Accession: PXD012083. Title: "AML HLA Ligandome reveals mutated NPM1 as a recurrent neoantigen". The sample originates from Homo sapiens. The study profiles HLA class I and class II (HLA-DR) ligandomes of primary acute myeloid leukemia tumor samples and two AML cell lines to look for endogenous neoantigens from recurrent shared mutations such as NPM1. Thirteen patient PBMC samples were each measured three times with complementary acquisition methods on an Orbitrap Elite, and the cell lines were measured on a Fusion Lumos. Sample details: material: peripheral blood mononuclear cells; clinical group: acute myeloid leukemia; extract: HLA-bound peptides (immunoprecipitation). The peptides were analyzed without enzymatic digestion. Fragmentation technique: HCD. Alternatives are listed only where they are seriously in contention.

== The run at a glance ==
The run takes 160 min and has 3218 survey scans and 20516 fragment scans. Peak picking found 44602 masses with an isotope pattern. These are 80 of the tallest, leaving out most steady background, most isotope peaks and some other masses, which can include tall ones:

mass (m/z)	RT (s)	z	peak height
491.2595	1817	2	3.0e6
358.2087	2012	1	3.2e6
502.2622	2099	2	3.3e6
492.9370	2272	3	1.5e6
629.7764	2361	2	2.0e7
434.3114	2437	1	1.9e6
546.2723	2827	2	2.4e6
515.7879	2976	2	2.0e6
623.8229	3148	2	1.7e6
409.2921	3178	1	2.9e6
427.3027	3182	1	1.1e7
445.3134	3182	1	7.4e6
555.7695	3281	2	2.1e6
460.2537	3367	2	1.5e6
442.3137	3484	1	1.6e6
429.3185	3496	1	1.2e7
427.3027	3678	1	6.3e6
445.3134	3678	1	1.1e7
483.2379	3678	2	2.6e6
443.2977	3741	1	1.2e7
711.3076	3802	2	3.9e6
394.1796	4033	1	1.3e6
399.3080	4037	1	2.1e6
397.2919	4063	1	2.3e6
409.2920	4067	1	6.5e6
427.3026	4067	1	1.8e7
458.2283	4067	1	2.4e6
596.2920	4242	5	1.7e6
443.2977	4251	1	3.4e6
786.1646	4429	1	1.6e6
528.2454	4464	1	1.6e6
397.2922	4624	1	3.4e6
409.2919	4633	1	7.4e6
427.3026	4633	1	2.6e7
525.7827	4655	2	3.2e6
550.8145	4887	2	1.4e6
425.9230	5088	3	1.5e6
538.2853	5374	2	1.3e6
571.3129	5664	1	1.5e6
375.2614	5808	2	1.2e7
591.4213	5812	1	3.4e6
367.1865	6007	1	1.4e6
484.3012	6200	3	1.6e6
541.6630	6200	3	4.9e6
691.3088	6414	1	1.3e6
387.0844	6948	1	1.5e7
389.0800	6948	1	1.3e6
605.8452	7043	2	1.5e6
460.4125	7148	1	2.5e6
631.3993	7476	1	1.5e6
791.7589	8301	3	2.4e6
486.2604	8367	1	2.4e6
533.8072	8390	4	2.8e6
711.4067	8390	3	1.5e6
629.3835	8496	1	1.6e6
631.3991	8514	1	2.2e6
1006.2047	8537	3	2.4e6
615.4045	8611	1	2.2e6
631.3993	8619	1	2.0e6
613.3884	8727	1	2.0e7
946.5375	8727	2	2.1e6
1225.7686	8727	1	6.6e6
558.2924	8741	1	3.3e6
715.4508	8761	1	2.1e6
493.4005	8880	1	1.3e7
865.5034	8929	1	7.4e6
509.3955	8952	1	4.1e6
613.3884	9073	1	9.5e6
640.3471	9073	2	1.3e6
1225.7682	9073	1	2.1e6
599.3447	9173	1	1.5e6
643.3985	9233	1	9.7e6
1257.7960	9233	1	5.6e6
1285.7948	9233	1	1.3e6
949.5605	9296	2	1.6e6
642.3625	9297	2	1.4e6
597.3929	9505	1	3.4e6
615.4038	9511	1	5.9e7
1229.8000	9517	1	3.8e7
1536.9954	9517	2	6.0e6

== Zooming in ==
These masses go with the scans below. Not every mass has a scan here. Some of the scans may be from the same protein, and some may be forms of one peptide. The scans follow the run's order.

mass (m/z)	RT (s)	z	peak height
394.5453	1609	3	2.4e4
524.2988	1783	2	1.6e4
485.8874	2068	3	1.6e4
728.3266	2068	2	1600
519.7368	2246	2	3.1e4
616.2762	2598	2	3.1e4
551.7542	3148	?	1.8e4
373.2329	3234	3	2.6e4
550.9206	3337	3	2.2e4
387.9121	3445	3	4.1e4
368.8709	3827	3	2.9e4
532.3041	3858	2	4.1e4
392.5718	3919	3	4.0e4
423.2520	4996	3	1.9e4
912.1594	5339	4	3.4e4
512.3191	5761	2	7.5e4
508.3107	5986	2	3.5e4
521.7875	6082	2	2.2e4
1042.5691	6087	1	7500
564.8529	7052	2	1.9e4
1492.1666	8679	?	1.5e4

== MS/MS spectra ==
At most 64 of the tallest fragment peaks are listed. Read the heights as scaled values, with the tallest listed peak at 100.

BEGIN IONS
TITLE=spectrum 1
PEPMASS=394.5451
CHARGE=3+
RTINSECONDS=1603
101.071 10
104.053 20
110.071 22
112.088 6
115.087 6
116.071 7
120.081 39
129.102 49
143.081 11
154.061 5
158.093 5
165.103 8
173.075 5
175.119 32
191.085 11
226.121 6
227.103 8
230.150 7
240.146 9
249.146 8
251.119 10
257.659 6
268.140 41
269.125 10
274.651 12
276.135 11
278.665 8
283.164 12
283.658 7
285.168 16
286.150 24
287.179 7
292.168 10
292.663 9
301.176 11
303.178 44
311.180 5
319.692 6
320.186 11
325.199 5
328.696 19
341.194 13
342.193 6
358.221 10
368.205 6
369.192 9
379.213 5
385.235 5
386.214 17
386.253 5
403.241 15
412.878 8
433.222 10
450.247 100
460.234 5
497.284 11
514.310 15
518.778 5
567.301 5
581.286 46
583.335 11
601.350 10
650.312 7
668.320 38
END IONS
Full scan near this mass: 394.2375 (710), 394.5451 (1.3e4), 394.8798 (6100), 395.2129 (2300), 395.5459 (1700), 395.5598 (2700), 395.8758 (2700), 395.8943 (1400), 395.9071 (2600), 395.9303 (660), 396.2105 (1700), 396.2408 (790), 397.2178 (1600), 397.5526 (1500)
Proposed sequence: QRTKSMFQR
Probability: 0.99
From: Eukaryotic translation initiation factor 3 subunit L (EIF3L, Q9Y262)
Marked peaks:
a1	101.071
imm. M	104.053
imm. R-NH3	112.088
imm. F	120.081
y1-NH3	158.093
y1	175.119
internal TK	230.150
b4-NH3 2+	249.146
b4 2+	257.659
b2-NH3	268.140
internal FQ	276.135
b2	285.168
y2-NH3	286.150
b5-H2O 2+	292.168
b5-NH3 2+	292.663
b5 2+	301.176
y2	303.178
a3	358.221
b3-H2O	368.205
b3-NH3	369.192
b3	386.214
internal RTK	386.253
y3-NH3	433.222
y3	450.247
b4-NH3	497.284
b4	514.310
y8-NH3 2+	518.778
y4	581.286
b5-H2O	583.335
y5-H2O	650.312
y5	668.320

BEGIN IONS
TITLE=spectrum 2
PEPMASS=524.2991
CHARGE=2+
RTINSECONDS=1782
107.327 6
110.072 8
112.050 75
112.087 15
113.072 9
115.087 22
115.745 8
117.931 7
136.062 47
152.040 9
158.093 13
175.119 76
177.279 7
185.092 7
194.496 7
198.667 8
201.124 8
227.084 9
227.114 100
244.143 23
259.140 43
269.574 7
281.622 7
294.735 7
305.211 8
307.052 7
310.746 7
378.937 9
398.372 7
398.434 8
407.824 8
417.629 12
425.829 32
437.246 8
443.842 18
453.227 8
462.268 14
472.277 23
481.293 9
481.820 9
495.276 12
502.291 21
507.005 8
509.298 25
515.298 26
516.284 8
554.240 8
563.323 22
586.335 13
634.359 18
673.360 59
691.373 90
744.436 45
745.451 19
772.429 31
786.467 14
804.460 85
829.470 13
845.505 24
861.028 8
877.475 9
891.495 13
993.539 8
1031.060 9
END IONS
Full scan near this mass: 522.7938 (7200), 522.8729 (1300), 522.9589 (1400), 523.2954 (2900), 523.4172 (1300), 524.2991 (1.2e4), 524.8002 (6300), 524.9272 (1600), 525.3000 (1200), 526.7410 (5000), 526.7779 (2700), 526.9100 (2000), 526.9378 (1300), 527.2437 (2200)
Proposed sequence: SRLGATSVTR
Probability: 0.99
From: GTPase IMAP family member 1 (GIMAP1, Q8WWP7)
Marked peaks:
imm. R-NH3	112.087
y1-NH3	158.093
y1	175.119
internal VT	201.124
b2-NH3	227.114
b2	244.143
y2-NH3	259.140
b9 2+	437.246
y4	462.268
y9-NH3 2+	472.277
p-H2O 2+	515.298
y5	563.323
b6	586.335
y6	634.359
b7	673.360
y7	691.373
a8	744.436
b8	772.429
y8	804.460

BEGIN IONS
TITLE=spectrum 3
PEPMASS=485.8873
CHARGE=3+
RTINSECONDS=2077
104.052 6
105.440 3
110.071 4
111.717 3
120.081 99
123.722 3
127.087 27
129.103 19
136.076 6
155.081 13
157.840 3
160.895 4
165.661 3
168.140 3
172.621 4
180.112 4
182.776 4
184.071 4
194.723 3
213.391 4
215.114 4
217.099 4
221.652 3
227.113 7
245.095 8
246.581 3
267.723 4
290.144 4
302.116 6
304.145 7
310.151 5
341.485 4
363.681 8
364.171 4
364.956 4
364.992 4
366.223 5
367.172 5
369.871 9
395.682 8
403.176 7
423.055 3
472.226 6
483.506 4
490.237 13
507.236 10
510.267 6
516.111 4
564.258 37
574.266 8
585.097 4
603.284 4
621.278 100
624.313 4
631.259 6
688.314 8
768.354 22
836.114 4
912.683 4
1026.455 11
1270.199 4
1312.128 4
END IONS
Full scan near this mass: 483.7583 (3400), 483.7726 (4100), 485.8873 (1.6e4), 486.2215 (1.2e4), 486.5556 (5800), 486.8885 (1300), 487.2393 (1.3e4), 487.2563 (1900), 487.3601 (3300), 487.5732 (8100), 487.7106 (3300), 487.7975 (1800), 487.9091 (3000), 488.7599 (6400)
Proposed sequence: GPM(ox)KSGNFGGSRNM
Probability: 0.99
From: Heterogeneous nuclear ribonucleoproteins A2/B1 (HNRNPA2B1, P22626)
Marked peaks:
imm. M	104.052
imm. F	120.081
a2	127.087
b2	155.081
internal PM(ox)-CO	217.099
internal PM(ox)	245.095
b3	302.116
y3-NH3	403.176
y4	507.236
b6-CH4SO	510.267
y5	564.258
b6	574.266
y6	621.278
b7-CH4SO	624.313
b7	688.314
y7	768.354
y10	1026.455

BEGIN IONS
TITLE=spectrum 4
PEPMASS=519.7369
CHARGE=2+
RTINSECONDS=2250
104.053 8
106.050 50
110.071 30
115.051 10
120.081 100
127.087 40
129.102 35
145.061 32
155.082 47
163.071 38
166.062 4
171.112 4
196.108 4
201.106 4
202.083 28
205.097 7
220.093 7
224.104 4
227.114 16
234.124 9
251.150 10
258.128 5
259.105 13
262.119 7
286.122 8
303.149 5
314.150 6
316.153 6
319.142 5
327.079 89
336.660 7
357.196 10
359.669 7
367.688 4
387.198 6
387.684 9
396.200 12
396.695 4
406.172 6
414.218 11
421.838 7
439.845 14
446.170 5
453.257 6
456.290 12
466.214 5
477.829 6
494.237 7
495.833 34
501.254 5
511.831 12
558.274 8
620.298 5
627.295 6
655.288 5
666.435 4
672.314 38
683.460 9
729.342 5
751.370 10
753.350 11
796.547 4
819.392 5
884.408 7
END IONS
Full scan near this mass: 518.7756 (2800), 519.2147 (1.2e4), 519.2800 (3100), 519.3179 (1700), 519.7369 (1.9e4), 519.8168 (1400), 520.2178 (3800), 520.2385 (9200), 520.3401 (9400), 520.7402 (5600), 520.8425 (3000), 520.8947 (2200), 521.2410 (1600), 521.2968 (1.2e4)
Proposed sequence: GPMKSGNFGGS
Probability: 0.99
From: Heterogeneous nuclear ribonucleoproteins A2/B1 (HNRNPA2B1, P22626)
Marked peaks:
imm. M	104.053
y1	106.050
internal GG	115.051
imm. F	120.081
a2	127.087
y2-H2O	145.061
b2	155.082
y2	163.071
y3-H2O	202.083
internal FG	205.097
y3	220.093
internal NF-CO	234.124
a3	258.128
internal SGN	259.105
internal NF	262.119
b3	286.122
internal GNF	319.142
b7 2+	336.660
internal PMK	357.196
internal KSGN	387.198
internal SGNF	406.172
b4	414.218
b5	501.254
b6	558.274
b7-NH3	655.288
b7	672.314
y8	753.350

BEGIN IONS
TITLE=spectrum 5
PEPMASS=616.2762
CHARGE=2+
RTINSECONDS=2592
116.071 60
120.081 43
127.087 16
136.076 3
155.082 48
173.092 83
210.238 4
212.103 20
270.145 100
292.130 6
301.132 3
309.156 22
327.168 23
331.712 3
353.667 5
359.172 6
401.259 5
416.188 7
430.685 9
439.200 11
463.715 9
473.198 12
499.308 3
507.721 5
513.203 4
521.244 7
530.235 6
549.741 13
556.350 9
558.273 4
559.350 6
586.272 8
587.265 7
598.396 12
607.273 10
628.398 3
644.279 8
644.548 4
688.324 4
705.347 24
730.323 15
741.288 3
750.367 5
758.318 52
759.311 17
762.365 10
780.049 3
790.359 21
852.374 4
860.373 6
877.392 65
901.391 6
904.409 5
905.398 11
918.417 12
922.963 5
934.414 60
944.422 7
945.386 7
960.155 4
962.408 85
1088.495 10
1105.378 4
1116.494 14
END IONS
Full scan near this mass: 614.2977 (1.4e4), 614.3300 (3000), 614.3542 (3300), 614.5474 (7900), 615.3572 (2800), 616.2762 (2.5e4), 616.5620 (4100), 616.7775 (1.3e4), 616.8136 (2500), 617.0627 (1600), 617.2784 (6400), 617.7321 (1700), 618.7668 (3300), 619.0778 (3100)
Proposed sequence: GDSRGGGGNFGPGP
Probability: 0.99
From: Heterogeneous nuclear ribonucleoproteins A2/B1 (HNRNPA2B1, P22626)
Marked peaks:
y1	116.071
imm. F	120.081
y2-H2O	155.082
y2	173.092
internal GPG	212.103
y3	270.145
y4-H2O	309.156
y4	327.168
internal FGPG	359.172
b4	416.188
b11-NH3 2+	473.198
b6-NH3	513.203
y12-H2O 2+	521.244
b6	530.235
b13-H2O 2+	549.741
b7	587.265
p-H2O 2+	607.273
b8	644.279
a9	730.323
b9-NH3	741.288
b9	758.318
a10	877.392
b10	905.398
a11	934.414
b11-NH3	945.386
b11	962.408
a13	1088.495
b13	1116.494

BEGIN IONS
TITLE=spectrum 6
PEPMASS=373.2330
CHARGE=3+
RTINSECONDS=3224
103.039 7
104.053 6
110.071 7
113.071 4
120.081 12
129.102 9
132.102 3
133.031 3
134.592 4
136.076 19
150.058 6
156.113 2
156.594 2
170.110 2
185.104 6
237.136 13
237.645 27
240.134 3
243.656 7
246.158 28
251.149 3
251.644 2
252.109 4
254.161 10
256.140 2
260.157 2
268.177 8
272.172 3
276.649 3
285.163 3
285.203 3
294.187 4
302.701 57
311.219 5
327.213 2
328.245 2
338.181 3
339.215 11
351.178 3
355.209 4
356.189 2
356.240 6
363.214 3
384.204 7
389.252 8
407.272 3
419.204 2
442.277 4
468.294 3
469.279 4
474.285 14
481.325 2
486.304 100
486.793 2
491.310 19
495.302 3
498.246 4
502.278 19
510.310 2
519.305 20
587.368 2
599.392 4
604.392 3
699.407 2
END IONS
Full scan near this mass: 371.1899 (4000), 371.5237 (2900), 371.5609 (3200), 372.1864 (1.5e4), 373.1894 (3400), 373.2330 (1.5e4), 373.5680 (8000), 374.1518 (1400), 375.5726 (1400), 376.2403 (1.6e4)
Proposed sequence: KRAYIPRTL
Probability: 0.99
From: Serine/threonine-protein kinase RIO1 (RIOK1, Q9BRS2)
Marked peaks:
y1	132.102
b2-NH3 2+	134.592
imm. Y	136.076
b3-NH3 2+	170.110
y4 2+	243.656
b4-H2O 2+	251.149
b4-NH3 2+	251.644
internal PR	254.161
b4 2+	260.157
b2-NH3	268.177
b2	285.203
a3	328.245
b3-NH3	339.215
internal PRT	355.209
b3	356.240
y3	389.252
y4-H2O	468.294
y4-NH3	469.279
y4	486.304
y8-NH3 2+	486.793
a4	491.310
y8 2+	495.302
b4-NH3	502.278
b4	519.305
y5	599.392

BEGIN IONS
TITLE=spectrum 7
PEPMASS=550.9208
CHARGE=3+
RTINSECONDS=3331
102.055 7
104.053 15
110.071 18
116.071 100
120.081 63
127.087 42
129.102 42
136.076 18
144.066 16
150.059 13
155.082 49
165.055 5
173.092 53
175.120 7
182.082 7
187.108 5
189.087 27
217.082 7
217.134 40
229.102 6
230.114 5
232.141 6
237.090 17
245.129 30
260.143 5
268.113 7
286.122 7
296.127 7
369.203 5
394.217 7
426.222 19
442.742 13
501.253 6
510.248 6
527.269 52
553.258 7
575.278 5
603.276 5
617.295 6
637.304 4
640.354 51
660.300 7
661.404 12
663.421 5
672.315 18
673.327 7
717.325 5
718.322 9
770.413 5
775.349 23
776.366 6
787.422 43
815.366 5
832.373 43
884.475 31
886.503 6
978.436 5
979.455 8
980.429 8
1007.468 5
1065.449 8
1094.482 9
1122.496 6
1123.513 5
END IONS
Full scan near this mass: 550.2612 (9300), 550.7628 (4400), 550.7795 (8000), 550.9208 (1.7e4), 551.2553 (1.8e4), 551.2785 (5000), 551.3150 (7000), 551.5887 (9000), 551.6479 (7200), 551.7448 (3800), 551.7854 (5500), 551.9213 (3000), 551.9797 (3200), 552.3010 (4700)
Compared with scan 4, this peptide measures about 612.28 Da heavier. The peaks in common include scan 4's b2, b3, b5 and b7. Shifted by that mass: that scan's y2 to 775.349 (y8 here), y3 to 832.373 (y9 here).
Proposed sequence: GPMKSGNFGGSRNMGGP
Probability: 0.99
From: Heterogeneous nuclear ribonucleoproteins A2/B1 (HNRNPA2B1, P22626)
Marked peaks:
imm. M	104.053
y1	116.071
imm. F	120.081
a2	127.087
b2	155.082
y2	173.092
internal PM	229.102
y3	230.114
internal MK	260.143
b3-H2O	268.113
b3	286.122
b5	501.253
b7	672.315
y8	775.349
y9	832.373

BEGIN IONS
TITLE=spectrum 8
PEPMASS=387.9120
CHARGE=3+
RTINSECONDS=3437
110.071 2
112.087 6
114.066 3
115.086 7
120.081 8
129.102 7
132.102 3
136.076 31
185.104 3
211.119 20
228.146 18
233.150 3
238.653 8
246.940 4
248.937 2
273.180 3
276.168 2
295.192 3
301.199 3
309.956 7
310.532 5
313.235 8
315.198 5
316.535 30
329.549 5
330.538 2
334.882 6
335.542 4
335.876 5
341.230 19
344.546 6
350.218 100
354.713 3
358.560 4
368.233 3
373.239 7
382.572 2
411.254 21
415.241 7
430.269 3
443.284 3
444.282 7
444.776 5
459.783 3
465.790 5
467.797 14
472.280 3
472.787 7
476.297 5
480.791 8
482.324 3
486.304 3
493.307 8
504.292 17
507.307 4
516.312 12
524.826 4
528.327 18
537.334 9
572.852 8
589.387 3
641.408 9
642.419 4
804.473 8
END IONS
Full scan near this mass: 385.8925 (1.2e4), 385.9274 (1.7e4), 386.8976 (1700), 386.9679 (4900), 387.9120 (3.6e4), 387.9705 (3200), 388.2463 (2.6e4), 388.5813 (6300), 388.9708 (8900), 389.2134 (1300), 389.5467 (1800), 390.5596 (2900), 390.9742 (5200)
Proposed sequence: ARIYIRRTL
Probability: 0.99
From: Protein-L-isoaspartate O-methyltransferase domain-containing protein 1 (PCMTD1, Q96MG8)
Marked peaks:
imm. R-NH3	112.087
y1	132.102
imm. Y	136.076
b2-NH3	211.119
b2	228.146
y2	233.150
y4 2+	273.180
a3	313.235
b3	341.230
y6 2+	411.254
y7 2+	467.797
a4	476.297
b4	504.292
b8-NH3 2+	507.307
y4-NH3	528.327
y8-NH3 2+	537.334
y5-NH3	641.408
y6-NH3	804.473

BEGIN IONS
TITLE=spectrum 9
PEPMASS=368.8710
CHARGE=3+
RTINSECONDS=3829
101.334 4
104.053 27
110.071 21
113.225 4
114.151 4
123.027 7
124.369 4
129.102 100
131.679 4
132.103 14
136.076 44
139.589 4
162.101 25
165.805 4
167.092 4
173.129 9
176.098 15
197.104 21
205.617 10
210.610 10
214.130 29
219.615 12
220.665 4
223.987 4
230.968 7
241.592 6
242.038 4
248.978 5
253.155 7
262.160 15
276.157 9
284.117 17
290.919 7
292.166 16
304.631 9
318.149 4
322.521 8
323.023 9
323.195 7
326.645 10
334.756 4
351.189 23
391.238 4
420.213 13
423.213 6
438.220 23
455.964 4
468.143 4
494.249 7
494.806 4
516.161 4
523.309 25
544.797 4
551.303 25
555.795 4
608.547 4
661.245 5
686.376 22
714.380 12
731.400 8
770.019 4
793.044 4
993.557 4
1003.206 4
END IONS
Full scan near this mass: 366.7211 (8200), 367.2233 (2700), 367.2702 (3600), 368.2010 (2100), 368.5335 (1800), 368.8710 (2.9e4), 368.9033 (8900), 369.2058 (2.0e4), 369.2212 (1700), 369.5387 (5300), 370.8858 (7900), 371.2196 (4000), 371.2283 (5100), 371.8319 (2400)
Proposed sequence: GRHSLYKML
Probability: 0.99
From: Eukaryotic translation initiation factor 3 subunit L (EIF3L, Q9Y262)
Marked peaks:
imm. M	104.053
imm. H	110.071
y1	132.103
imm. Y	136.076
b3-H2O 2+	167.092
b3 2+	176.098
b2-NH3	197.104
b4-H2O 2+	210.610
b2	214.130
b4 2+	219.615
b5 2+	276.157
internal YK	292.166
a3	323.195
b3	351.189
y3	391.238
b4-H2O	420.213
b4	438.220
a5	523.309
b5	551.303
a6	686.376
b6	714.380

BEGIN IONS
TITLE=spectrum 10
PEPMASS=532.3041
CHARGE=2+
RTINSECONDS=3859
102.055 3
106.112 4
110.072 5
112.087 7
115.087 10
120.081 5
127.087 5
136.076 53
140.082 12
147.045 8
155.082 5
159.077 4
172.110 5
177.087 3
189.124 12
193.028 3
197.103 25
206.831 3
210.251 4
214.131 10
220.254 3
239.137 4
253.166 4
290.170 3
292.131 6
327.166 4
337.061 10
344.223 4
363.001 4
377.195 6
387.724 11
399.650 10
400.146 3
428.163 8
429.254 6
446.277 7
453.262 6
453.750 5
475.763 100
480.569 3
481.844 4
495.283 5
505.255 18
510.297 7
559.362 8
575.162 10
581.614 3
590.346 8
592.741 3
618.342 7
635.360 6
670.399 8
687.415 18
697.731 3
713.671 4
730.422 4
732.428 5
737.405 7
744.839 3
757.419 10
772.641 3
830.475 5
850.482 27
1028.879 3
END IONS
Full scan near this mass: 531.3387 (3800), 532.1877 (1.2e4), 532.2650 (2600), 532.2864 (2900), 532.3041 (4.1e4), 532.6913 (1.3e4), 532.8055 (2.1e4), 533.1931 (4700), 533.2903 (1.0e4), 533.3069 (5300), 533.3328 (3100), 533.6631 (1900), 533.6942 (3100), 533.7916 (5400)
Proposed sequence: GRYQIRTGL
Probability: 0.99
From: Arylsulfatase B (ARSB, P15848)
Marked peaks:
imm. R-NH3	112.087
imm. Y	136.076
internal TG	159.077
y2	189.124
b2-NH3	197.103
b2	214.131
y3	290.170
internal YQ	292.131
b3	377.195
b6 2+	387.724
y4-NH3	429.254
y4	446.277
y8-NH3 2+	495.283
b4	505.255
y5	559.362
a5	590.346
b5	618.342
y6-NH3	670.399
y6	687.415
b6-NH3	757.419
y7	850.482

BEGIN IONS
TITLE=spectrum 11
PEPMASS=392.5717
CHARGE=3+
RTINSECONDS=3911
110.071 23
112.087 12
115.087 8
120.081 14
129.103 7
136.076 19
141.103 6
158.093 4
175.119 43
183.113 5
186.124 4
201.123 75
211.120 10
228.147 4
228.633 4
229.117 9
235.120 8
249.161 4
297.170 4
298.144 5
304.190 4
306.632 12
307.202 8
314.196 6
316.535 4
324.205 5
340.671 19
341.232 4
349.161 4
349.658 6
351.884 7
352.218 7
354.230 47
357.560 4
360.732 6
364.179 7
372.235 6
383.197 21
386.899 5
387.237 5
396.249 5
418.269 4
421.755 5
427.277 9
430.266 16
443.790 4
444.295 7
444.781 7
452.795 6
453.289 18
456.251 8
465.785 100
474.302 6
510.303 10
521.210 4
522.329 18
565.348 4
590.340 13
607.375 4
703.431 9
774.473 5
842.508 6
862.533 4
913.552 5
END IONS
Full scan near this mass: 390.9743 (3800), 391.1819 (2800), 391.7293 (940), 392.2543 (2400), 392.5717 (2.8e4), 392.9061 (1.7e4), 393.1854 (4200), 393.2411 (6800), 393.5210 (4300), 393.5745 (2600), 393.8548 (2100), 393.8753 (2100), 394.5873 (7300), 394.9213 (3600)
Proposed sequence: DLARIYIRR
Probability: 0.98
From: Protein-L-isoaspartate O-methyltransferase domain-containing protein 1 (PCMTD1, Q96MG8)
Marked peaks:
imm. R-NH3	112.087
imm. Y	136.076
y1-NH3	158.093
y1	175.119
a2	201.123
internal AR	228.147
b4 2+	228.633
b2	229.117
y4 2+	304.190
y2-NH3	314.196
y7 3+	316.535
internal LAR	341.232
y5-NH3 2+	352.218
y8 3+	354.230
y5 2+	360.732
p-NH3 3+	386.899
p-NH3 3+ isotope	387.237
y3-NH3	427.277
y6-NH3 2+	430.266
y3	444.295
b4	456.251
y7-NH3 2+	465.785
y7 2+	474.302
y8-NH3 2+	522.329
y4-NH3	590.340
y4	607.375
y5-NH3	703.431

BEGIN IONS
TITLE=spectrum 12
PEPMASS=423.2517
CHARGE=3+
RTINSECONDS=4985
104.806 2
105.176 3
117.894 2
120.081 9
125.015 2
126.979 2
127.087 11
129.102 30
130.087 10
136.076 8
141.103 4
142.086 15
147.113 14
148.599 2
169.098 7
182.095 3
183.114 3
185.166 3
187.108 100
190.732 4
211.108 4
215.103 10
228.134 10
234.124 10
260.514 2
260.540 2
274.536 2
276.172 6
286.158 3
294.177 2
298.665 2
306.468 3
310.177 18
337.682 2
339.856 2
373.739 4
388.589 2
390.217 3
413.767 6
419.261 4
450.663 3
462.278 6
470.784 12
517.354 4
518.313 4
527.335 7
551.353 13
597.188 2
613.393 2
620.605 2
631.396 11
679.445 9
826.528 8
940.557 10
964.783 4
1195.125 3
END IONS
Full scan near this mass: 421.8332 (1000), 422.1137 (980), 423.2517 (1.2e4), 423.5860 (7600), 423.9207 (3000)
Proposed sequence: DVINFKKIYK
Probability: 0.99
From: ATP-dependent RNA helicase DDX24 (DDX24, Q9GZR7)
Marked peaks:
imm. F	120.081
y1-H2O	129.102
y1-NH3	130.087
imm. Y	136.076
y1	147.113
a2	187.108
b2	215.103
internal IN	228.134
internal FK	276.172
y2	310.177
internal NFK	390.217
y6 2+	413.767
y7-NH3 2+	462.278
y7 2+	470.784
y8 2+	527.335
y4	551.353
y5	679.445
y6	826.528
y7	940.557

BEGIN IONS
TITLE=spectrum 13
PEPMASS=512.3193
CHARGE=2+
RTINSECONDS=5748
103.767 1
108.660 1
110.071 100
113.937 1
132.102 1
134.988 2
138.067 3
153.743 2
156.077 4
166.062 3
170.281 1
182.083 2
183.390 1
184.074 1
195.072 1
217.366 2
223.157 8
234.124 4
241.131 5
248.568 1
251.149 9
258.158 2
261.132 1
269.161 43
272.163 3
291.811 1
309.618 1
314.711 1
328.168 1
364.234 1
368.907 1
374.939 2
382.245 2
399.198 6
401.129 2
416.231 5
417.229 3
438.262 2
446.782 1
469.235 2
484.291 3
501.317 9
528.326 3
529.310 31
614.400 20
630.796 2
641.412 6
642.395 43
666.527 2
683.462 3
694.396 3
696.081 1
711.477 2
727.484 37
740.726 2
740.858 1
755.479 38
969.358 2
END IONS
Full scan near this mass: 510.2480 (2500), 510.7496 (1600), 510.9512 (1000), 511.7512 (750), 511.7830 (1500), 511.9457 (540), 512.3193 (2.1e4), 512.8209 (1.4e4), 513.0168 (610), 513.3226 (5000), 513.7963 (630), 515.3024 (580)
Proposed sequence: TRSAIILHL
Probability: 0.99
From: Serine/threonine-protein kinase PLK1 (PLK1, P53350)
Marked peaks:
imm. H	110.071
y1	132.102
b2-NH3	241.131
y2-H2O	251.149
b2	258.158
y2	269.161
internal SAI	272.163
y3-H2O	364.234
y3	382.245
b4-NH3	399.198
b4	416.231
b8-NH3 2+	438.262
a5	501.317
b5	529.310
a6	614.400
b6	642.395
a7	727.484
b7	755.479

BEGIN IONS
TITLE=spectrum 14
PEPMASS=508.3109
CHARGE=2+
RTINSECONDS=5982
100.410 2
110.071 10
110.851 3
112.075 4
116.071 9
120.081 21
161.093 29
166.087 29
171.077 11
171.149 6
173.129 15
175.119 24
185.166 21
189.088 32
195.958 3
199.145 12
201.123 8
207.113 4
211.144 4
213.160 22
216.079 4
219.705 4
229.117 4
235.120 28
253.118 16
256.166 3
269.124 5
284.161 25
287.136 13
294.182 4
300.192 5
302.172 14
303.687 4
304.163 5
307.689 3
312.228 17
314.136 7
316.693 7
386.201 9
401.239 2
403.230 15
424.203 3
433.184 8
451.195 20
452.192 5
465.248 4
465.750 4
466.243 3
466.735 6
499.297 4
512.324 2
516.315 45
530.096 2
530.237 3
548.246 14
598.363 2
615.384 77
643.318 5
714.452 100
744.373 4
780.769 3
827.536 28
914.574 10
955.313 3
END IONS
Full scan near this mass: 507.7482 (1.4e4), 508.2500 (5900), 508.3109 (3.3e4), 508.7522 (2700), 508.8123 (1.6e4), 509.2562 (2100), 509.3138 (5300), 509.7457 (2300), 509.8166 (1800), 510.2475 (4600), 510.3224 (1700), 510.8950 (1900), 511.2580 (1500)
Proposed sequence: TSIVVLVER
Probability: 0.99
From: Proteolipid protein 2 (PLP2, Q04941)
Marked peaks:
a2	161.093
b2-H2O	171.077
internal VV-CO	171.149
internal SI-CO	173.129
y1	175.119
internal IV-CO	185.166
b2	189.088
internal VV	199.145
internal SI	201.123
internal IV	213.160
internal VE	229.117
b3-H2O	284.161
y2-NH3	287.136
internal SIV	300.192
b3	302.172
y2	304.163
internal IVV	312.228
y3-NH3	386.201
b4	401.239
y3	403.230
y4	516.315
y5-NH3	598.363
y5	615.384
y6	714.452
y7	827.536
y8	914.574

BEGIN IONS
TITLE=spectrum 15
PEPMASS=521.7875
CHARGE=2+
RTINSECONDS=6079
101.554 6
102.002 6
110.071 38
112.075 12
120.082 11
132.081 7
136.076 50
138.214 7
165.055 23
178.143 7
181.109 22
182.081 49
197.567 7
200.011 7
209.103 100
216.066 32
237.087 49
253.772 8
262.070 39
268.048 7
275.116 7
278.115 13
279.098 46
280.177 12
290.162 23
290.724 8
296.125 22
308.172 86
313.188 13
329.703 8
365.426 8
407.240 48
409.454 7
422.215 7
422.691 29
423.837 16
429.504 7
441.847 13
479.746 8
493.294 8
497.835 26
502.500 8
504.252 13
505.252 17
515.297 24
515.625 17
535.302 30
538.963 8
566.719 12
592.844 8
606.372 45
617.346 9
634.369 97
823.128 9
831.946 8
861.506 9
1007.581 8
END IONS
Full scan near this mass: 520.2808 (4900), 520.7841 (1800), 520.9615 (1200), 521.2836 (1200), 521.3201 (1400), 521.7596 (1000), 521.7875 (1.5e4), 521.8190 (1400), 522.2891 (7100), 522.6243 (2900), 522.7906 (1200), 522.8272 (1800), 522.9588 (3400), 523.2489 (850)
Proposed sequence: HAVVNLINY
Probability: 0.99
From: Catenin beta-1 (CTNNB1, P35222)
Marked peaks:
imm. H	110.071
imm. Y	136.076
a2	181.109
y1	182.081
b2	209.103
y2-H2O	278.115
y2-NH3	279.098
a3	280.177
b3-H2O	290.162
y2	296.125
b3	308.172
internal VVN	313.188
b4	407.240
b5-NH3	504.252
a6	606.372
b6-NH3	617.346
b6	634.369

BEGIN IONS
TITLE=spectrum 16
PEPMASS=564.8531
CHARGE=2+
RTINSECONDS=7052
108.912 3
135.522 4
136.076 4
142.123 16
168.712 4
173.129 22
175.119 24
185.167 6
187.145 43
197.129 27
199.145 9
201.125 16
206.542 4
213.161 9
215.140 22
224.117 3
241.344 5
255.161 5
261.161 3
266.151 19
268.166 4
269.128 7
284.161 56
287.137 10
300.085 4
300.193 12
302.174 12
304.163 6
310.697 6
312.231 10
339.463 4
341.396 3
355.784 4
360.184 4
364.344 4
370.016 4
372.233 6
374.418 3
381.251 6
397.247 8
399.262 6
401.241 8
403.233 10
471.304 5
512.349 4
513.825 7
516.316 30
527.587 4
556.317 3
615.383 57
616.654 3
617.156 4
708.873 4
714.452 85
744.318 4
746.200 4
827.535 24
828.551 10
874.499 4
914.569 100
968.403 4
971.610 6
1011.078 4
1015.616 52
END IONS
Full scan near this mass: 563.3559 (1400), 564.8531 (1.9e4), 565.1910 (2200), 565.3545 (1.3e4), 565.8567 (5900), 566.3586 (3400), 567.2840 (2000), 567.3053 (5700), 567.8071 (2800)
Compared with scan 14, this peptide measures about 113.08 Da heavier. The peaks in common include that scan's y1, y2, y3, y4, y5, y6, y7 and y8. Shifted by that mass: that scan's b2 to 302.174 (b3 here).
Proposed sequence: ITSIVVLVER
Probability: 0.99
From: Proteolipid protein 2 (PLP2, Q04941)
Marked peaks:
internal SI-CO	173.129
y1	175.119
internal IV-CO	185.167
a2	187.145
b2-H2O	197.129
internal VV	199.145
internal SI	201.125
internal IV	213.161
b2	215.140
b3-H2O	284.161
y2-NH3	287.137
internal SIV	300.193
b3	302.174
y2	304.163
internal IVV	312.231
b4-H2O	397.247
internal SIVV	399.262
internal TSIV	401.241
y3	403.233
y4	516.316
y5	615.383
y6	714.452
y7	827.535
y8	914.569
y9	1015.616

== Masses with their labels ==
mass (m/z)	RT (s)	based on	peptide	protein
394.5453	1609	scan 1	QRTKSMFQR	EIF3L
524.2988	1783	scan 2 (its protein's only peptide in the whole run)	SRLGATSVTR	GIMAP1 (rests on one peptide)
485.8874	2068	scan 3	GPM(ox)KSGNFGGSRNM	HNRNPA2B1
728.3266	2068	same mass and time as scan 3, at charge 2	GPM(ox)KSGNFGGSRNM	HNRNPA2B1
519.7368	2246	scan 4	GPMKSGNFGGS	HNRNPA2B1
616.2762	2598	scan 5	GDSRGGGGNFGPGP	HNRNPA2B1
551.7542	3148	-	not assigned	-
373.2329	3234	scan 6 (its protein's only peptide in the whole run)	KRAYIPRTL	RIOK1 (rests on one peptide)
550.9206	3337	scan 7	GPMKSGNFGGSRNMGGP	HNRNPA2B1
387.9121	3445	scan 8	ARIYIRRTL	PCMTD1
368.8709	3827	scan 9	GRHSLYKML	EIF3L
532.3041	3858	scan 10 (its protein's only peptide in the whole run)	GRYQIRTGL	ARSB (rests on one peptide)
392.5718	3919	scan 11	DLARIYIRR	PCMTD1
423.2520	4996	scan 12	DVINFKKIYK	DDX24
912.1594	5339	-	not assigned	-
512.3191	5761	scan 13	TRSAIILHL	PLK1
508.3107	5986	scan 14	TSIVVLVER	PLP2
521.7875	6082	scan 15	HAVVNLINY	CTNNB1
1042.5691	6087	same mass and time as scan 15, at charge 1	HAVVNLINY	CTNNB1
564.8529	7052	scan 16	ITSIVVLVER	PLP2
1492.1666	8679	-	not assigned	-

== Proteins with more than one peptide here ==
- Scans 1 and 9: 2 peptides of Eukaryotic translation initiation factor 3 subunit L (EIF3L, Q9Y262). These scans cover residues 261-269 and 344-352 of its 564 residues.
- Scans 3, 4, 5 and 7: 4 peptides of Heterogeneous nuclear ribonucleoproteins A2/B1 (HNRNPA2B1, P22626). These scans cover residues 210-223 and 314-330 of its 353 residues.
- Scans 8 and 11: 2 peptides of Protein-L-isoaspartate O-methyltransferase domain-containing protein 1 (PCMTD1, Q96MG8). These scans cover residues 245-255 of its 357 residues.
- Scans 14 and 16: 2 peptides of Proteolipid protein 2 (PLP2, Q04941). These scans cover residues 97-106 of its 152 residues.